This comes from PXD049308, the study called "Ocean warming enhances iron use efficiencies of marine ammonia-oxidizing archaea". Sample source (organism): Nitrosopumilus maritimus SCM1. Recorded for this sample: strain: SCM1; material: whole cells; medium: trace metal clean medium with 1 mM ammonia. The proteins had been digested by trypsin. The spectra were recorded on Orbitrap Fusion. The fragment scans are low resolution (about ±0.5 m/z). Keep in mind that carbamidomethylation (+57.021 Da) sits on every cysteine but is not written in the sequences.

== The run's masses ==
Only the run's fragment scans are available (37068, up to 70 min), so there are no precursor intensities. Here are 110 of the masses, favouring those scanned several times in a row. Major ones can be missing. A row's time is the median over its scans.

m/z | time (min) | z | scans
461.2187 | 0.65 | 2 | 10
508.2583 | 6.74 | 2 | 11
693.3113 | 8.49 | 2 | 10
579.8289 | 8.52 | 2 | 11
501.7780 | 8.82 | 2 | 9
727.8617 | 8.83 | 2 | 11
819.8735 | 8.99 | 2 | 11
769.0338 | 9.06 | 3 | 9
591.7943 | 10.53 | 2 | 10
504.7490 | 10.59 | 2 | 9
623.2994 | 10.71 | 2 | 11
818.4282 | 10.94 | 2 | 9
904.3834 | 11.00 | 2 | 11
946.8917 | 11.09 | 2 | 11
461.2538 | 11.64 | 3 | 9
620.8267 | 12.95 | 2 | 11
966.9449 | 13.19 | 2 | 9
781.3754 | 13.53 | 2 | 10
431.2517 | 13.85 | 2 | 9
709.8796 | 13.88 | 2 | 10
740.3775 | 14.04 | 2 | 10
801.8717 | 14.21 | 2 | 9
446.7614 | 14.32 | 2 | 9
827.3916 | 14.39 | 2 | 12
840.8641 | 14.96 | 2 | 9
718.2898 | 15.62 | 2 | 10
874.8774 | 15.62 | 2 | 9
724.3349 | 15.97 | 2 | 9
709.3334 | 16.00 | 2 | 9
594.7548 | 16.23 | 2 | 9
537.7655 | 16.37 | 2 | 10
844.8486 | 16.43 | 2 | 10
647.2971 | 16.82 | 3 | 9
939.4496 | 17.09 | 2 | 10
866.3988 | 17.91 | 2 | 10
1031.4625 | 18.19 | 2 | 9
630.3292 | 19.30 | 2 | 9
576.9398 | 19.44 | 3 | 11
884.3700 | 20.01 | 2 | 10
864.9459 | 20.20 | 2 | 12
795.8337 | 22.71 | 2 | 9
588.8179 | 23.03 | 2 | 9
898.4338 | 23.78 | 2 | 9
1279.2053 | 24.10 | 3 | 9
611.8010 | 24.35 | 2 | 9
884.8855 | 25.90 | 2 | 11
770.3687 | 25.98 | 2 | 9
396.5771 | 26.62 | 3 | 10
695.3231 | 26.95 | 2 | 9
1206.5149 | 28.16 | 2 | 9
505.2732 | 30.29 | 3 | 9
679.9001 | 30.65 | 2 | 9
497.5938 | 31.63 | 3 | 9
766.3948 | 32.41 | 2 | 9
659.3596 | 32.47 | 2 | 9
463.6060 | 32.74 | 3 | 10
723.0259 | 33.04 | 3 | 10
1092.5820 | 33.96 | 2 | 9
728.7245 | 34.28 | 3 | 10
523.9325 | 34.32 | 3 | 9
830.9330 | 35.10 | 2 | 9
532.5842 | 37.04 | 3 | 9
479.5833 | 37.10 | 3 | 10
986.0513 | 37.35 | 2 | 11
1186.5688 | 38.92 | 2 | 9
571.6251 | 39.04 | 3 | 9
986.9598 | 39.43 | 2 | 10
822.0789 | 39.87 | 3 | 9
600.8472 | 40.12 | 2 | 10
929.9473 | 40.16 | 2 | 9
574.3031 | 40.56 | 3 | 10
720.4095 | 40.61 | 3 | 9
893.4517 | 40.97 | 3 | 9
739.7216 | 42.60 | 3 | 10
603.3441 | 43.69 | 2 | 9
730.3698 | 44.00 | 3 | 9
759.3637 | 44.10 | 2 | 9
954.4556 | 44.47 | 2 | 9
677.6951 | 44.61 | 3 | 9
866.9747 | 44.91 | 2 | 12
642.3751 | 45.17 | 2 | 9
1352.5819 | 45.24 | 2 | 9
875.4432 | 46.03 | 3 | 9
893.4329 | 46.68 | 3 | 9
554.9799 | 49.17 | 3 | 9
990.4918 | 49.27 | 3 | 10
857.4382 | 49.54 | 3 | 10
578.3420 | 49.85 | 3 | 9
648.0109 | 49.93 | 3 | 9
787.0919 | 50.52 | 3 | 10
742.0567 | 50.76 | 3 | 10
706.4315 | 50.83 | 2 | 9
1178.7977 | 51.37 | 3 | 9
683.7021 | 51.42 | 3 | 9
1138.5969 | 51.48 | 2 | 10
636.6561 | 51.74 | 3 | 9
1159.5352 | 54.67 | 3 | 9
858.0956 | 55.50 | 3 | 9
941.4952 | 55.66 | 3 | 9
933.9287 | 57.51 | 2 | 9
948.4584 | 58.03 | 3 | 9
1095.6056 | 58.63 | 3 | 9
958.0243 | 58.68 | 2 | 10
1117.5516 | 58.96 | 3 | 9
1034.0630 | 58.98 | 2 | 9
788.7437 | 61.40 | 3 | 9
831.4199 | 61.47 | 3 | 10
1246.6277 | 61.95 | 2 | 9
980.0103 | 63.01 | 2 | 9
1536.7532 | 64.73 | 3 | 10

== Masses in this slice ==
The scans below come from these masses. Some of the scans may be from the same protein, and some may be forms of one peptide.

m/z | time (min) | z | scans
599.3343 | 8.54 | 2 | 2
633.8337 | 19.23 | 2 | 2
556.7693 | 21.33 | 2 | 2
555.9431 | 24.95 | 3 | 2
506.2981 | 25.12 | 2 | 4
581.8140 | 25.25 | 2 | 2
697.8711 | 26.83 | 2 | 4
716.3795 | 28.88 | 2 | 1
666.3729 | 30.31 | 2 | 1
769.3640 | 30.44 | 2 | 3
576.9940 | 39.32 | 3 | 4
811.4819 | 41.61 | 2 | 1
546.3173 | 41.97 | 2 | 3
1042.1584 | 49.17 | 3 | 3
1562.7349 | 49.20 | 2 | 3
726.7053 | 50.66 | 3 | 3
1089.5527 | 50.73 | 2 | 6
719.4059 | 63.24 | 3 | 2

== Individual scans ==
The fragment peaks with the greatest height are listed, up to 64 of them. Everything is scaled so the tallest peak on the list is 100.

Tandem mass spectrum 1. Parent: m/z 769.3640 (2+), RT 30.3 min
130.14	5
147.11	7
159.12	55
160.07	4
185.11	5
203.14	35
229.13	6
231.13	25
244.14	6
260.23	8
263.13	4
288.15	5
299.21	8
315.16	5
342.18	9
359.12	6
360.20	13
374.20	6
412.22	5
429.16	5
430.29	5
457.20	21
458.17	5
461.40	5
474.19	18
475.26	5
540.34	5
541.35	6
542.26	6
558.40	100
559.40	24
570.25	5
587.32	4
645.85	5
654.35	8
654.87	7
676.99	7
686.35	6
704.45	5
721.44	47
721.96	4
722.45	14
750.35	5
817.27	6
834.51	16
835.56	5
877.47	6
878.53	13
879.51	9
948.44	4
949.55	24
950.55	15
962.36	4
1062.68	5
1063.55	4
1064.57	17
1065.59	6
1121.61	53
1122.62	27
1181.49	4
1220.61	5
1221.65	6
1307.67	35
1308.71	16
Assigned peaks: 130.14 y1-NH3, 147.11 y1, 159.12 imm. W, 203.14 a2, 231.13 b2, 260.23 y2, 374.20 y3, 457.20 b4-NH3, 458.17 b4-NH3 13C, 461.40 y4, 474.19 b4, 540.34 y5-H2O, 541.35 y5-NH3, 558.40 y5, 559.40 y5 13C, 654.35 y11^2, 686.35 b6-H2O, 721.44 y6, 817.27 b7, 834.51 y7, 835.56 y7 13C, 949.55 y8, 950.55 y8 13C, 962.36 b8-H2O, 1064.57 y9, 1065.59 y9 13C, 1121.61 y10, 1122.62 y10 13C, 1307.67 y11, 1308.71 y11 13C
Possible identities:
- TEWGDDLYPSNLK [near certain]
From: Aspartate--tRNA(Asp/Asn) ligase (aspS, A9A1D2)

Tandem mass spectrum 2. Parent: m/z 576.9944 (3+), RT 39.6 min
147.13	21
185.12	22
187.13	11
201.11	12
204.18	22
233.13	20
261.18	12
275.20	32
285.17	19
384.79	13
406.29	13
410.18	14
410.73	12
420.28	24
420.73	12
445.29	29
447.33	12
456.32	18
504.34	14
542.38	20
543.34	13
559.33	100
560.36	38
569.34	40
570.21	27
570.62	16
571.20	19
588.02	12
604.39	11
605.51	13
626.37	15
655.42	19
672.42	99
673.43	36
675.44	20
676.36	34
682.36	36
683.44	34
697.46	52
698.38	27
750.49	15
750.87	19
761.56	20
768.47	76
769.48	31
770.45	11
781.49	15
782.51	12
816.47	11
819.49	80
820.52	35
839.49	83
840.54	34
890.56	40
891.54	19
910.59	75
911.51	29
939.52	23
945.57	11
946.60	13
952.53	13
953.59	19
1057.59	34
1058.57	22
Assigned peaks: 147.13 y1, 187.13 y2-NH3, 204.18 y2, 275.20 y3, 384.79 b8^2, 420.28 b9^2, 445.29 y5, 559.33 y6, 560.36 y6 13C, 588.02 y13^2, 626.37 b6, 655.42 y7-NH3, 672.42 y7, 673.43 y7 13C, 697.46 b7, 698.38 b7 13C, 750.49 b8-H2O, 768.47 b8, 769.48 b8 13C, 819.49 y8, 820.52 y8 13C, 839.49 b9, 840.54 b9 13C, 890.56 y9, 891.54 y9 13C, 910.59 b10, 911.51 b10 13C, 1057.59 b11, 1058.57 b11 13C
Possible identities:
- KPLESAAAAAFINGLAGK [near certain]
From: ADP-dependent (S)-NAD(P)H-hydrate dehydratase (nnrD, A9A498)

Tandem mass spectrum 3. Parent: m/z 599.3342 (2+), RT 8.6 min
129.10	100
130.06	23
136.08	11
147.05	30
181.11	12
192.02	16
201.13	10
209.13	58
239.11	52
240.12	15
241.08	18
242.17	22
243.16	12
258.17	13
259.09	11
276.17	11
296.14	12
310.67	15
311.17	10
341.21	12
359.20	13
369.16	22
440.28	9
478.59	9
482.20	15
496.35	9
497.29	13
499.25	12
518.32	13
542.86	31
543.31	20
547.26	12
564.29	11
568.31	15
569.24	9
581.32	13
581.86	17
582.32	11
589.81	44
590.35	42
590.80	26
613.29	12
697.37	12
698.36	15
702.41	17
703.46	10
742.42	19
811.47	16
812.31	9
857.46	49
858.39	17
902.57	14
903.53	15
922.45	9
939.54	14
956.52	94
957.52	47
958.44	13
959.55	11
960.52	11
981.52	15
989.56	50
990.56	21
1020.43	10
Assigned peaks: 129.10 y1-H2O, 147.05 y1, 181.11 a2, 209.13 b2, 296.14 b3, 496.35 b5, 518.32 y5, 590.35 prec-H2O^2, 702.41 y7, 703.46 y7 13C, 902.57 y9, 989.56 y10, 990.56 y10 13C
Possible identities:
- AHSSIAITGNVK [near certain]
From: Aspartate--tRNA(Asp/Asn) ligase (aspS, A9A1D2)

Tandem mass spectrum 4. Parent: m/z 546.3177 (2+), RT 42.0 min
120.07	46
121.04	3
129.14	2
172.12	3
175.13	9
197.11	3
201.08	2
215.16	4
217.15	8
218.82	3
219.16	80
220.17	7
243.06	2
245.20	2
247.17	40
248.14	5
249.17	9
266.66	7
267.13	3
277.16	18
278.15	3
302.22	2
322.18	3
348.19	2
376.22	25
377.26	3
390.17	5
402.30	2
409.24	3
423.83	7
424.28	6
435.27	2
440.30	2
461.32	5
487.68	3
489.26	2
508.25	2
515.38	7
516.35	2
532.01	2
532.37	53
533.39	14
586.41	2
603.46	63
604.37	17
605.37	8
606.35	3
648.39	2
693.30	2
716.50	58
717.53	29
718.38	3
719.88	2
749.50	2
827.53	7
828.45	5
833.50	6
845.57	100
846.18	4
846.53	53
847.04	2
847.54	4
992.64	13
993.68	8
Assigned peaks: 120.07 imm. F, 175.13 y1, 219.16 a2, 247.17 b2, 322.18 y2, 348.19 a3, 376.22 b3, 377.26 b3 13C, 435.27 y3, 461.32 a4, 489.26 b4, 515.38 y4-NH3, 516.35 y4-NH3 13C, 532.37 y4, 533.39 y4 13C, 586.41 y5-NH3, 603.46 y5, 604.37 y5 13C, 716.50 y6, 717.53 y6 13C, 827.53 y7-H2O, 845.57 y7, 992.64 y8, 993.68 y8 13C
Possible identities:
- VFEIAPIFR [near certain]
From: Aspartate--tRNA(Asp/Asn) ligase (aspS, A9A1D2)

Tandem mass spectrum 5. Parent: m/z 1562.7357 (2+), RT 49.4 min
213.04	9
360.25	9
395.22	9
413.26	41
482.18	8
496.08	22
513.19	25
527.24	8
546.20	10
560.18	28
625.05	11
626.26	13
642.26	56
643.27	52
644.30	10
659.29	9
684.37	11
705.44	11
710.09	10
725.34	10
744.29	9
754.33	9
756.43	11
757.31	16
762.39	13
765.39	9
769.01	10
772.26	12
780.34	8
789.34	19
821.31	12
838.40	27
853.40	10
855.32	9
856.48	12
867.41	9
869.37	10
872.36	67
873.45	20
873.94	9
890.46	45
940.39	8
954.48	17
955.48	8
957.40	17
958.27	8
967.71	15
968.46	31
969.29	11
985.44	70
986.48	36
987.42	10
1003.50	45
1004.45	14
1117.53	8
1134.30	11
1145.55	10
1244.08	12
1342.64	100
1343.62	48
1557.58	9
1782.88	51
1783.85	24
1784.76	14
Assigned peaks: 213.04 b2-NH3, 496.08 b5-NH3, 513.19 b5, 642.26 b6, 772.26 b7-NH3, 789.34 b7, 867.41 y7, 872.36 b8-H2O, 890.46 b8, 954.48 y8, 955.48 y8 13C, 985.44 b9-H2O, 986.48 b9-H2O 13C, 1003.50 b9, 1004.45 b9 13C, 1117.53 y9, 1342.64 y11 or b12, 1782.88 y15, 1783.85 y15 13C
Possible identities:
- DNPDAEFTIPEIPETIPQYSYDDLVDK [very likely]
From: Aspartate--tRNA(Asp/Asn) ligase (aspS, A9A1D2)

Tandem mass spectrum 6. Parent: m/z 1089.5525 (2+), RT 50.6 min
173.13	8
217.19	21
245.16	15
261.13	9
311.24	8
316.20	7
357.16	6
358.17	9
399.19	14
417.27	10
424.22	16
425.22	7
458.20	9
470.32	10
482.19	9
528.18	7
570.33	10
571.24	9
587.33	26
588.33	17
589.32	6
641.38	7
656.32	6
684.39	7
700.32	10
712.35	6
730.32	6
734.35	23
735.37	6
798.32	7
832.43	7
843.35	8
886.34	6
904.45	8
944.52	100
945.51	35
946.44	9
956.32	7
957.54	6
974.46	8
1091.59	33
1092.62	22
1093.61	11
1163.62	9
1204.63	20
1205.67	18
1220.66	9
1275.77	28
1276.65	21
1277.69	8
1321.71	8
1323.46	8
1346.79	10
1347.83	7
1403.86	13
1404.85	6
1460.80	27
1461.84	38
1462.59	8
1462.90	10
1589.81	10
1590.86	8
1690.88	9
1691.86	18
Assigned peaks: 217.19 a2, 245.16 b2, 261.13 y2, 316.20 b3, 399.19 b4-H2O, 417.27 b4, 424.22 y3, 470.32 b5-H2O, 570.33 y4-NH3, 587.33 y4, 589.32 b6, 700.32 b7-H2O, 734.35 y5, 735.37 y5 13C, 832.43 b9, 944.52 y7, 945.51 y7 13C, 974.46 b11, 1091.59 y8, 1092.62 y8 13C, 1204.63 y9, 1205.67 y9 13C, 1275.77 y10, 1276.65 y10 13C, 1346.79 y11, 1347.83 y11 13C, 1403.86 y12, 1404.85 y12 13C, 1460.80 y13, 1589.81 y14, 1590.86 y14 13C, 1690.88 y15
Possible identities:
- MIATATEGGAALFPIFYYNK [near certain]
From: Aspartate--tRNA(Asp/Asn) ligase (aspS, A9A1D2)

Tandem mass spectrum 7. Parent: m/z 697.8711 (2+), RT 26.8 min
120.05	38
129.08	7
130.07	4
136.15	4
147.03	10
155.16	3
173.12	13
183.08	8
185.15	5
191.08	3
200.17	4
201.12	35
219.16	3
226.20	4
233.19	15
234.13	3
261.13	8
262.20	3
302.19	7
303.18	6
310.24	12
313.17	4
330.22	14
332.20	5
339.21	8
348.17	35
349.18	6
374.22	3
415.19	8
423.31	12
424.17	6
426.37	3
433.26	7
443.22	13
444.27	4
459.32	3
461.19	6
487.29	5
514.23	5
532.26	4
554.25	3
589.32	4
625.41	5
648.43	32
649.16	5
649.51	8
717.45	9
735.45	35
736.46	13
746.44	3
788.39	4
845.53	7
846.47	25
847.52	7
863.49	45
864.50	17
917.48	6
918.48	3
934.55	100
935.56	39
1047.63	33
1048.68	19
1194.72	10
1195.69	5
Assigned peaks: 120.05 imm. F, 129.08 y1-H2O, 136.15 imm. Y, 147.03 y1, 173.12 a2, 183.08 b2-H2O, 201.12 b2, 310.24 y2, 330.22 b3-H2O, 348.17 b3, 423.31 y3, 433.26 a4, 443.22 b4-H2O, 461.19 b4, 514.23 b5-H2O, 532.26 b5, 648.43 y5, 717.45 y6-H2O, 735.45 y6, 736.46 y6 13C, 845.53 y7-H2O, 846.47 y7-NH3, 847.52 y7-NH3 13C, 863.49 y7, 864.50 y7 13C, 917.48 y8-NH3, 918.48 y8-NH3 13C, 934.55 y8, 935.56 y8 13C, 1047.63 y9, 1048.68 y9 13C, 1194.72 y10, 1195.69 y10 13C
Possible identities:
- EAFLAQSPQLYK [near certain]
From: Aspartate--tRNA(Asp/Asn) ligase (aspS, A9A1D2)

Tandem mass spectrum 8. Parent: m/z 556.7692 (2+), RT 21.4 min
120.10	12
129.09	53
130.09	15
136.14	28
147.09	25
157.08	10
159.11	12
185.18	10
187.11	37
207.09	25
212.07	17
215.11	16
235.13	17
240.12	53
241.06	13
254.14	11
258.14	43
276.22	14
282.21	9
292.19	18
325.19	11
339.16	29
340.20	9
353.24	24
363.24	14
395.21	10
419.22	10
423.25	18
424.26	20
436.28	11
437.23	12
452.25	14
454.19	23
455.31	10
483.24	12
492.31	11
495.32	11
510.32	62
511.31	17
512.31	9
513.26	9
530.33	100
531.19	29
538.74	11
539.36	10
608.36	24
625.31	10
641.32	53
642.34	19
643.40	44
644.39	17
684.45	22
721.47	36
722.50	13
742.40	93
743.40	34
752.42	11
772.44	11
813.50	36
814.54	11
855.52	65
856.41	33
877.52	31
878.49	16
Assigned peaks: 120.10 imm. F, 129.09 y1-H2O, 147.09 y1, 240.12 b2-H2O, 258.14 b2, 276.22 y2, 353.24 b3-H2O, 423.25 y3, 454.19 b4-H2O, 492.31 y4-H2O or y8^2, 510.32 y4, 511.31 y4 13C, 641.32 y5, 642.34 y5 13C, 742.40 y6, 743.40 y6 13C, 855.52 y7, 856.41 y7 13C
Possible identities:
- EQLTMSFEK [near certain]
From: Aspartate--tRNA(Asp/Asn) ligase (aspS, A9A1D2)

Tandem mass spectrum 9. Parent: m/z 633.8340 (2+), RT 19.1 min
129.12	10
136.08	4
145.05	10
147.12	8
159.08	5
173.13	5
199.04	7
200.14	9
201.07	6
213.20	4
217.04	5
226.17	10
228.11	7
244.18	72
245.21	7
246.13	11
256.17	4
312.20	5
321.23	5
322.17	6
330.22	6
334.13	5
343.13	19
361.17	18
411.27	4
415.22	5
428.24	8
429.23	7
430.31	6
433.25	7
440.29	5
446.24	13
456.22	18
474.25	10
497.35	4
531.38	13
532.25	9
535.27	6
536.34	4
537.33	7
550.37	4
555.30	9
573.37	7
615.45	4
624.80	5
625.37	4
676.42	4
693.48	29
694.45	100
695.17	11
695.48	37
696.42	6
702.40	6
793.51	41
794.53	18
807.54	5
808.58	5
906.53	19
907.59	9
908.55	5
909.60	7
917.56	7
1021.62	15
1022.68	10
Assigned peaks: 129.12 y1-H2O, 136.08 imm. Y, 145.05 b2, 147.12 y1, 226.17 y2-H2O, 228.11 b3-H2O, 244.18 y2, 246.13 b3, 343.13 b4-H2O, 361.17 b4, 430.31 y4, 446.24 a5, 456.22 b5-H2O, 474.25 b5, 531.38 y5, 555.30 b6-H2O, 573.37 b6, 676.42 y6-H2O, 694.45 y6, 793.51 y7, 794.53 y7 13C, 906.53 y8, 907.59 y8 13C, 1021.62 y9, 1022.68 y9 13C
Possible identities:
- SGTDLVYTSVPK [near certain]
From: ADP-dependent (S)-NAD(P)H-hydrate dehydratase (nnrD, A9A498)

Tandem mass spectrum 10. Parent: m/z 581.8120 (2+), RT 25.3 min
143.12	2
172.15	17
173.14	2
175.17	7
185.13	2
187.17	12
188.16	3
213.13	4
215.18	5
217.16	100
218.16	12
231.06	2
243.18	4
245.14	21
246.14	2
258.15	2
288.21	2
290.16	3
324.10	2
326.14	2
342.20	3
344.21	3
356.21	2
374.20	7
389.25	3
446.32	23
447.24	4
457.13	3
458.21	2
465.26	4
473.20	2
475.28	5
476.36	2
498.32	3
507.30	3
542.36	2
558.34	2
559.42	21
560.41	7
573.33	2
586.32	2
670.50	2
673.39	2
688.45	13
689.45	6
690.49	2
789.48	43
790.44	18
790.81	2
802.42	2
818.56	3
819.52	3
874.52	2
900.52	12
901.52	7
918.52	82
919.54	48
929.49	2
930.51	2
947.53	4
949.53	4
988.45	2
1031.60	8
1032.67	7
Assigned peaks: 175.17 y1, 217.16 a2, 245.14 b2, 288.21 y2, 356.21 b3-H2O, 374.20 b3, 389.25 y3, 446.32 y4, 475.28 b4, 542.36 y5-NH3, 559.42 y5, 560.41 y5 13C, 586.32 b5-H2O, 670.50 y6-H2O, 688.45 y6, 789.48 y7, 790.44 y7 13C, 900.52 y8-H2O, 918.52 y8, 919.54 y8 13C, 1031.60 y9
Possible identities:
- MIETELGTLR [near certain]
From: Aspartate--tRNA(Asp/Asn) ligase (aspS, A9A1D2)

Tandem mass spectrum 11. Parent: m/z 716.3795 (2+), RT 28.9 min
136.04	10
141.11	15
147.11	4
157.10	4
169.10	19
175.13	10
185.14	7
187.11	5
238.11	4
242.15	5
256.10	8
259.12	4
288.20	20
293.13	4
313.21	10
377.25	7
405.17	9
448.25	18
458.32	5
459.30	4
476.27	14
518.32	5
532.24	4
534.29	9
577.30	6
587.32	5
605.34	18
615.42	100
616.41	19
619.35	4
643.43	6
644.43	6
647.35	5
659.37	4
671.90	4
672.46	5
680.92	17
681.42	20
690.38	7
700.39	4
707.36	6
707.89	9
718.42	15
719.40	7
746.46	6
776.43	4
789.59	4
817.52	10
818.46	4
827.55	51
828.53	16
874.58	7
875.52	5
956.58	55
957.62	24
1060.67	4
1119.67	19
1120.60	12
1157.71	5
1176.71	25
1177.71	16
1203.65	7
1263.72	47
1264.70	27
Assigned peaks: 136.04 imm. Y, 141.11 a2, 157.10 y1-H2O, 169.10 b2, 175.13 y1, 238.11 b3-H2O, 256.10 b3, 288.20 y2, 313.21 b4, 448.25 a5, 458.32 b5-H2O, 476.27 b5, 518.32 y4, 577.30 a6, 587.32 b6-H2O, 605.34 b6, 615.42 y5, 616.41 y5 13C, 680.92 y12^2, 690.38 a7, 700.39 b7-H2O, 718.42 b7, 719.40 b7 13C, 817.52 b8, 818.46 b8 13C, 827.55 y7, 828.53 y7 13C, 956.58 y8, 957.62 y8 13C, 1119.67 y9, 1120.60 y9 13C, 1176.71 y10, 1177.71 y10 13C, 1263.72 y11, 1264.70 y11 13C
Possible identities:
- APSGYEIVPTELR [near certain]
From: Aspartate--tRNA(Asp/Asn) ligase (aspS, A9A1D2)

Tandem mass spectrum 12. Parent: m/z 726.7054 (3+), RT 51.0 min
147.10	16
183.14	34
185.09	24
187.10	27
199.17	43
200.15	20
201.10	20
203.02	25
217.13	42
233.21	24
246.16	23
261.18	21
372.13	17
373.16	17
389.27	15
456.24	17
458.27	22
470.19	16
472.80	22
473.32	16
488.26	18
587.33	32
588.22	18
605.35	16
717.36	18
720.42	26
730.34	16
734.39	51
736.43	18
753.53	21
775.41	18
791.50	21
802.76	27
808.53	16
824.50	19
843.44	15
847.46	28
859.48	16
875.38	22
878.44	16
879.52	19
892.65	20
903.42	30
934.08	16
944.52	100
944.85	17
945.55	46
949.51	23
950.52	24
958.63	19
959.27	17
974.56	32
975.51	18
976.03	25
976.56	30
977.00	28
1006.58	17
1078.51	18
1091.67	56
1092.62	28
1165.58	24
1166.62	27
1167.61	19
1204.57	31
The same neutral mass as scan 6, in a different charge state and at about the same time. Shared peaks include scan 6's b11, y2, y4, y5, y7, y8 and y9.
Assigned peaks: 147.10 y1, 217.13 a2, 261.18 y2, 389.27 a4, 470.19 b5-H2O, 472.80 y7^2, 488.26 b5, 587.33 y4, 717.36 y5-NH3, 734.39 y5, 775.41 b8, 847.46 y6, 878.44 b17^2, 903.42 b10, 944.52 y7, 950.52 b18-H2O^2, 958.63 y18-H2O^2, 974.56 b11, 975.51 b11 13C, 1091.67 y8, 1092.62 y8 13C, 1204.57 y9
Possible identities:
- MIATATEGGAALFPIFYYNK [near certain]
From: Aspartate--tRNA(Asp/Asn) ligase (aspS, A9A1D2)

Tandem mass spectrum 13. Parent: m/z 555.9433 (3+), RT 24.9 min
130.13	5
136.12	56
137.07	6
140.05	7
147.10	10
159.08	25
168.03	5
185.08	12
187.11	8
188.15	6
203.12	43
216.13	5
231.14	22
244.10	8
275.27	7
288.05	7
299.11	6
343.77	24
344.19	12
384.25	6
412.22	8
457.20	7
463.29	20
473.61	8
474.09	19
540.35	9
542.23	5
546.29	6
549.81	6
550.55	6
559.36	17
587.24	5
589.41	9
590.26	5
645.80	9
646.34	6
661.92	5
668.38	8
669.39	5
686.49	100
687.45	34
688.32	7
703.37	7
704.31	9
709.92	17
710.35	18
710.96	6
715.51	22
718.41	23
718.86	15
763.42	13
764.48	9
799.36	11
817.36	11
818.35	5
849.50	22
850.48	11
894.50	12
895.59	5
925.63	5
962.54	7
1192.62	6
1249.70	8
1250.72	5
Compared with scan 1, the neutral mass is about 128.09 Da heavier. Recurring here: that scan's b2, b4, b7 and y1. Shifted by that mass: scan 1's y4 to 589.41 (y5 here), y5 to 686.49 (y6 here), y6 to 849.50 (y7 here), y7 to 962.54 (y8 here), y9 to 1192.62 (y10 here).
Assigned peaks: 130.13 y1-NH3, 136.12 imm. Y, 147.10 y1, 159.08 imm. W, 203.12 a2, 231.14 b2, 275.27 y2, 343.77 y6^2, 474.09 b4, 589.41 y5, 590.26 y5 13C, 668.38 y6-H2O, 686.49 y6, 687.45 y6 13C, 704.31 b6, 718.41 y12^2, 799.36 b7-H2O, 817.36 b7, 818.35 b7 13C, 849.50 y7, 850.48 y7 13C, 962.54 y8, 1192.62 y10, 1249.70 y11, 1250.72 y11 13C
Possible identities:
- TEWGDDLYPSNLKK [near certain]
From: Aspartate--tRNA(Asp/Asn) ligase (aspS, A9A1D2)

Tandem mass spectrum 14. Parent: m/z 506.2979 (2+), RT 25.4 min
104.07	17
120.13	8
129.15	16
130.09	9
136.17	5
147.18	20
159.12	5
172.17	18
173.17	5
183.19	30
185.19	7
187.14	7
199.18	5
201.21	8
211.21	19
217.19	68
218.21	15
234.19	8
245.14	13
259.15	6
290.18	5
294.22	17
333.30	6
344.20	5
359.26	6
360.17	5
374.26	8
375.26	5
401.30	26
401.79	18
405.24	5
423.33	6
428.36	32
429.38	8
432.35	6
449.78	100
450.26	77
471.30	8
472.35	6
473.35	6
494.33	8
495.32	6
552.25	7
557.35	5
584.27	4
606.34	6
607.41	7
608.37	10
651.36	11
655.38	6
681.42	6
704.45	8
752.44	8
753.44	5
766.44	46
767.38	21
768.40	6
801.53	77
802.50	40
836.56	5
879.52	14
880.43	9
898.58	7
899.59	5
Assigned peaks: 120.13 imm. F, 129.15 y1-H2O, 147.18 y1, 183.19 a2, 201.21 y2-NH3, 211.21 b2, 218.21 y2, 290.18 b3-H2O, 401.30 y7^2, 428.36 y4, 429.38 y4 13C, 449.78 y8^2, 557.35 y5, 584.27 b5, 681.42 b6, 704.45 y6, 801.53 y7, 802.50 y7 13C, 898.58 y8, 899.59 y8 13C
Possible identities:
- IPPFEPIAK [near certain]
From: Aspartate--tRNA(Asp/Asn) ligase (aspS, A9A1D2)

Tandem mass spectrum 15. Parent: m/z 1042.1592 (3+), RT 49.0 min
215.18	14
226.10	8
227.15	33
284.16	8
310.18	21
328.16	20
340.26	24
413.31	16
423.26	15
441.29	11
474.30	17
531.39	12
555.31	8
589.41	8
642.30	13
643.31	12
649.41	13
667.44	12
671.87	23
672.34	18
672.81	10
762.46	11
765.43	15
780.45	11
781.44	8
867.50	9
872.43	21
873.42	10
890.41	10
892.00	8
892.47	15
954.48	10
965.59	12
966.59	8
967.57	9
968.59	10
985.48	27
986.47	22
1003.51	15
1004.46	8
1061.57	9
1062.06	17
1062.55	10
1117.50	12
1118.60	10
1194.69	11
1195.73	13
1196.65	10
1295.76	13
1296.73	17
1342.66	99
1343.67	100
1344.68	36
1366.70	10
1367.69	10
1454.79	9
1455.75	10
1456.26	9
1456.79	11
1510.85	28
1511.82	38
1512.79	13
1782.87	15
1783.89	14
Same neutral mass as scan 5, at another charge and at about the same time. The peaks in common include scan 5's b6, b8, b9, y7, y8 and y9.
Assigned peaks: 310.18 b3-NH3, 474.30 y4, 589.41 y5, 642.30 b6, 671.87 y11^2 or b12^2, 867.50 y7, 872.43 b8-H2O, 873.42 b8-H2O 13C, 890.41 b8, 892.00 y15^2 or b16^2, 954.48 y8, 985.48 b9-H2O, 1003.51 b9, 1004.46 b9 13C, 1061.57 y18^2, 1117.50 y9, 1118.60 y9 13C, 1342.66 y11 or b12, 1455.75 y12, 1782.87 y15 or b16
Possible identities:
- DNPDAEFTIPEIPETIPQYSYDDLVDK [very likely]
From: Aspartate--tRNA(Asp/Asn) ligase (aspS, A9A1D2)

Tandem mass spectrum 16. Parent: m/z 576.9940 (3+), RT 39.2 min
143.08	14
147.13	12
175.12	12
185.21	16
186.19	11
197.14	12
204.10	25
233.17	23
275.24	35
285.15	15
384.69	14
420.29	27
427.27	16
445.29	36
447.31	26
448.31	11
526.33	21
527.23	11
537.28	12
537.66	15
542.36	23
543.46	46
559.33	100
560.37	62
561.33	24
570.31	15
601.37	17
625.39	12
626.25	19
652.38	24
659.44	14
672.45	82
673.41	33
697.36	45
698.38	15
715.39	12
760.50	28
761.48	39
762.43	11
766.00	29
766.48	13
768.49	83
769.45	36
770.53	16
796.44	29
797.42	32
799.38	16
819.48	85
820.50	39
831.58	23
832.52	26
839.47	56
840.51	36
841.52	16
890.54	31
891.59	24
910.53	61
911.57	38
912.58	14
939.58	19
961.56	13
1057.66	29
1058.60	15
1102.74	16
Same precursor as scan 2 and at about the same time. The peaks in common include that scan's y1, y2, y3, y5, y6, y7, y8 and y9.
Assigned peaks: 147.13 y1, 204.10 y2, 275.24 y3, 384.69 b8^2, 420.29 b9^2, 427.27 y5-H2O, 445.29 y5, 537.28 b5-H2O, 542.36 y6-NH3, 559.33 y6, 626.25 b6, 672.45 y7, 673.41 y7 13C, 697.36 b7, 698.38 b7 13C, 768.49 b8, 769.45 b8 13C, 819.48 y8, 820.50 y8 13C, 839.47 b9, 840.51 b9 13C, 890.54 y9, 910.53 b10, 911.57 b10 13C, 961.56 y10, 1057.66 b11, 1058.60 b11 13C
Possible identities:
- KPLESAAAAAFINGLAGK [near certain]
From: ADP-dependent (S)-NAD(P)H-hydrate dehydratase (nnrD, A9A498)

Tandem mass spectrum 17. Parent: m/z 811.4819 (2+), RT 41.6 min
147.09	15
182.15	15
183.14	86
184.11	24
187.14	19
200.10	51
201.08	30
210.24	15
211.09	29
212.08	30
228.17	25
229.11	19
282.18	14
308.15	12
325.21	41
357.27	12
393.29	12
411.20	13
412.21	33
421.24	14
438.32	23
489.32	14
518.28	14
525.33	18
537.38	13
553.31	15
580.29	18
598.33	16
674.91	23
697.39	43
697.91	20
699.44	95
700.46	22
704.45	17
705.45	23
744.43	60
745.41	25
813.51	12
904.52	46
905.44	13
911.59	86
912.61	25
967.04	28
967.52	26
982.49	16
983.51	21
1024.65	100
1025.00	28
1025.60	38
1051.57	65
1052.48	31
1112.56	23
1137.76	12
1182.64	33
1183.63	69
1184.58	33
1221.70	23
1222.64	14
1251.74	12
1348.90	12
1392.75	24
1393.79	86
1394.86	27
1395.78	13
Assigned peaks: 147.09 y1, 187.14 b2, 489.32 y4, 580.29 b6-H2O, 598.33 b6, 674.91 y12^2, 699.44 y6, 700.46 y6 13C, 911.59 y8, 912.61 y8 13C, 1024.65 y9, 1137.76 y10, 1251.74 y11, 1348.90 y12
Possible identities:
- SVSPNLIVIPLVDQK [near certain]
From: ADP-dependent (S)-NAD(P)H-hydrate dehydratase (nnrD, A9A498)

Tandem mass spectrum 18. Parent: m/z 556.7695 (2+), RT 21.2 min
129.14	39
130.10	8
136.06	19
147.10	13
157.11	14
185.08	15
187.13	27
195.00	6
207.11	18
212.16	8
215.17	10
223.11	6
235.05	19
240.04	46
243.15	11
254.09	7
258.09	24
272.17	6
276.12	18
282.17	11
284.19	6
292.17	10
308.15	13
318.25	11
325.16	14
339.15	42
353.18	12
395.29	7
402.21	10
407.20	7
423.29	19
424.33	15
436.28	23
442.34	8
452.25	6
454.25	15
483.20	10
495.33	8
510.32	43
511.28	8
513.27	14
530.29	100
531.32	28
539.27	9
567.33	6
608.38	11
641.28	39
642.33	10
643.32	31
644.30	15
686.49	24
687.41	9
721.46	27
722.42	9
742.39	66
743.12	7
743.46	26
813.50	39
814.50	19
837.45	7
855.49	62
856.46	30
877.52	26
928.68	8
Same precursor as scan 8 and at about the same time. Recurring here: that scan's b2, y1, y2, y3, y4, y5, y6 and y7.
Assigned peaks: 129.14 y1-H2O, 147.10 y1, 240.04 b2-H2O, 258.09 b2, 276.12 y2, 353.18 b3-H2O, 423.29 y3, 454.25 b4-H2O, 510.32 y4, 511.28 y4 13C, 641.28 y5, 642.33 y5 13C, 742.39 y6, 855.49 y7, 856.46 y7 13C
Possible identities:
- EQLTMSFEK [near certain]
From: Aspartate--tRNA(Asp/Asn) ligase (aspS, A9A1D2)

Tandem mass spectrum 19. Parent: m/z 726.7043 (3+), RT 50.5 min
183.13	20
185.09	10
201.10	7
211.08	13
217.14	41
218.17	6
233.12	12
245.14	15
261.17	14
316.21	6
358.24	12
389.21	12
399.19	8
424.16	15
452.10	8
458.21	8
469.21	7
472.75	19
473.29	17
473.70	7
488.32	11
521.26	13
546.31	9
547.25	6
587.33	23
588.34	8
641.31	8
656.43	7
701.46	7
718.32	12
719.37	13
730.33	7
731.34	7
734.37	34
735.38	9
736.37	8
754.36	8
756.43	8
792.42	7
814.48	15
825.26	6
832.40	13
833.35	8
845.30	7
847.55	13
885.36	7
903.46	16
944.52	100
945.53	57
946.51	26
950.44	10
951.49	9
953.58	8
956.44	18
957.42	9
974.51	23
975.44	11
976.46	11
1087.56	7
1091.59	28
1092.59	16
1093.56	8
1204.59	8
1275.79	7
The same neutral mass as scan 6, in a different charge state and at about the same time. The peaks in common include scan 6's y2, y3, y4, y5, y7, y8, y9 and y10.
Assigned peaks: 217.14 a2, 245.14 b2, 261.17 y2, 316.21 b3, 389.21 a4, 399.19 b4-H2O, 424.16 y3, 452.10 b10^2, 472.75 y7^2, 488.32 b5, 546.31 y8^2, 587.33 y4, 588.34 y4 13C, 718.32 b7, 734.37 y5, 735.38 y5 13C, 814.48 b9-H2O, 832.40 b9, 833.35 b9 13C, 847.55 y6, 885.36 b10-H2O, 903.46 b10, 944.52 y7, 945.53 y7 13C, 956.44 b11-H2O, 957.42 b11-H2O 13C, 974.51 b11, 975.44 b11 13C, 1087.56 b12, 1091.59 y8, 1092.59 y8 13C, 1204.59 y9, 1275.79 y10
Possible identities:
- MIATATEGGAALFPIFYYNK [near certain]
From: Aspartate--tRNA(Asp/Asn) ligase (aspS, A9A1D2)

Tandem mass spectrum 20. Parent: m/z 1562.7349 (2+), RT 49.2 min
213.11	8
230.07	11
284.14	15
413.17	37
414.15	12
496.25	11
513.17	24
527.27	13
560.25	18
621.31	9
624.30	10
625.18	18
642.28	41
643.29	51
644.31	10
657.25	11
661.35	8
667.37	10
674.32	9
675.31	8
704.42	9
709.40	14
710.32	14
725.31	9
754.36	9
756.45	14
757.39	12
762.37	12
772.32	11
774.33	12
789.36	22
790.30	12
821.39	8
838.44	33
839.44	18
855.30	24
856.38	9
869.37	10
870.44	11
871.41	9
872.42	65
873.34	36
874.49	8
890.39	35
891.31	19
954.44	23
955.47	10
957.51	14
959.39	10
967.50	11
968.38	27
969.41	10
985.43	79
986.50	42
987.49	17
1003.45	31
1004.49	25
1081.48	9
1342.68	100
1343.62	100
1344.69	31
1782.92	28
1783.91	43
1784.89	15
The same neutral mass as scan 15, at another charge and at about the same time. Shared peaks include that scan's b6, b8, b9 and y8.
Assigned peaks: 213.11 b2-NH3, 230.07 b2, 496.25 b5-NH3, 513.17 b5, 624.30 b6-H2O, 625.18 b6-NH3, 642.28 b6, 704.42 y6, 772.32 b7-NH3, 789.36 b7, 790.30 b7 13C, 872.42 b8-H2O, 873.34 b8-H2O 13C, 890.39 b8, 891.31 b8 13C, 954.44 y8, 955.47 y8 13C, 985.43 b9-H2O, 986.50 b9-H2O 13C, 1003.45 b9, 1004.49 b9 13C, 1342.68 y11 or b12, 1782.92 y15 or b16
Possible identities:
- DNPDAEFTIPEIPETIPQYSYDDLVDK [very likely]
From: Aspartate--tRNA(Asp/Asn) ligase (aspS, A9A1D2)

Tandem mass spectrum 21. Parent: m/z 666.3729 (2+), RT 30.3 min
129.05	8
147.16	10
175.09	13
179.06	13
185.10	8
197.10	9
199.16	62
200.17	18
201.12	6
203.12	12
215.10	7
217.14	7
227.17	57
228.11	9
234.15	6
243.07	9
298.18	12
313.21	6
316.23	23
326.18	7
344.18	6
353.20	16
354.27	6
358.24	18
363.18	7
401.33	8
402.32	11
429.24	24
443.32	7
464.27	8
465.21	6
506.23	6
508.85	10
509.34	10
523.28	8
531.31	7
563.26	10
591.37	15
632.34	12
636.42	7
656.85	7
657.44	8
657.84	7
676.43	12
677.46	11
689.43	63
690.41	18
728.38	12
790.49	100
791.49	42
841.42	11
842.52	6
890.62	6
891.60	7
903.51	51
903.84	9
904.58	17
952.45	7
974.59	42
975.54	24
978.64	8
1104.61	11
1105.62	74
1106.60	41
Assigned peaks: 175.09 y1, 199.16 a2, 227.17 b2, 358.24 b3, 401.33 a4, 402.32 y3, 429.24 b4, 443.32 y8-H2O^2, 531.31 y4, 632.34 y5, 657.44 prec-H2O^2, 689.43 y6, 690.41 y6 13C, 790.49 y7, 791.49 y7 13C, 903.51 y8, 974.59 y9, 975.54 y9 13C, 1105.62 y10, 1106.60 y10 13C
Possible identities:
- LIMALTGTENIR [near certain]
From: Aspartate--tRNA(Asp/Asn) ligase (aspS, A9A1D2)

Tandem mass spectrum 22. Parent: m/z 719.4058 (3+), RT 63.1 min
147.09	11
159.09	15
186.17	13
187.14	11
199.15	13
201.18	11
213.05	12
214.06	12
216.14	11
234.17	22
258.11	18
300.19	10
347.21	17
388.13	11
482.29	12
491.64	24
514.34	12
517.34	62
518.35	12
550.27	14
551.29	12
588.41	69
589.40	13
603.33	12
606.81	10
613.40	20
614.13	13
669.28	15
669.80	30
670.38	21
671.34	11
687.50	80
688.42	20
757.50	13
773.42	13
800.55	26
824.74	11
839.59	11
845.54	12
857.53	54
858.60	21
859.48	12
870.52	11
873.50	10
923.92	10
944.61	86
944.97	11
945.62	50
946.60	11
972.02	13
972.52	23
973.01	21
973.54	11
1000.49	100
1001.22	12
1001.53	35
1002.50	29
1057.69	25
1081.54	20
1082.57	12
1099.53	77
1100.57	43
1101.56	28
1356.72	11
Assigned peaks: 147.09 y1, 216.14 y2-H2O, 234.17 y2, 347.21 y3, 514.34 b5, 517.34 y5, 518.35 y5 13C, 550.27 b12^2, 588.41 y6, 589.40 y6 13C, 606.81 b13^2, 613.40 b6, 670.38 b7, 671.34 b7 13C, 687.50 y7, 688.42 y7 13C, 800.55 y8, 839.59 y9-H2O, 857.53 y9, 858.60 y9 13C, 944.61 y10, 1000.49 b11, 1057.69 y11, 1081.54 b12-H2O, 1082.57 b12-H2O 13C, 1099.53 b12, 1100.57 b12 13C, 1356.72 b15
Possible identities:
- IPAMTVGGTGDVLSGLVAGLLSK [near certain]
From: ADP-dependent (S)-NAD(P)H-hydrate dehydratase (nnrD, A9A498)

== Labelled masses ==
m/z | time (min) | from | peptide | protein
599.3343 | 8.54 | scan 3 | AHSSIAITGNVK | aspS
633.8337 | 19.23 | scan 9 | SGTDLVYTSVPK | nnrD
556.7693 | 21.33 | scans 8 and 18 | EQLTMSFEK | aspS
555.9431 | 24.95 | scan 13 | TEWGDDLYPSNLKK | aspS
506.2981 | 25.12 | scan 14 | IPPFEPIAK | aspS
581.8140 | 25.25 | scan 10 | MIETELGTLR | aspS
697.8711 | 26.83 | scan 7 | EAFLAQSPQLYK | aspS
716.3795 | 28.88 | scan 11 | APSGYEIVPTELR | aspS
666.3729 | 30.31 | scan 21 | LIMALTGTENIR | aspS
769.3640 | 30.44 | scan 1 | TEWGDDLYPSNLK | aspS
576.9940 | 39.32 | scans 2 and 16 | KPLESAAAAAFINGLAGK | nnrD
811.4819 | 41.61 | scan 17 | SVSPNLIVIPLVDQK | nnrD
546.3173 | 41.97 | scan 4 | VFEIAPIFR | aspS
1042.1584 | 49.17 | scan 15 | DNPDAEFTIPEIPETIPQYSYDDLVDK | aspS
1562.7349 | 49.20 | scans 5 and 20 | DNPDAEFTIPEIPETIPQYSYDDLVDK | aspS
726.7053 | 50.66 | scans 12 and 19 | MIATATEGGAALFPIFYYNK | aspS
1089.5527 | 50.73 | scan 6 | MIATATEGGAALFPIFYYNK | aspS
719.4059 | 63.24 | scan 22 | IPAMTVGGTGDVLSGLVAGLLSK | nnrD

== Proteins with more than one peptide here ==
- Scans 1, 3, 4, 5, 6, 7, 8, 10, 11, 12, 13, 14, 15, 18, 19, 20 and 21: 12 peptides of Aspartate--tRNA(Asp/Asn) ligase (aspS, A9A1D2). These scans cover residues 1-10, 76-87, 92-104, 112-120, 172-221, 270-296, 304-317 and 411-422 of its 436 residues.
- Scans 2, 9, 16, 17 and 22: 4 peptides of ADP-dependent (S)-NAD(P)H-hydrate dehydratase (nnrD, A9A498). These scans cover residues 53-64, 72-86, 215-237 and 240-257 of its 287 residues.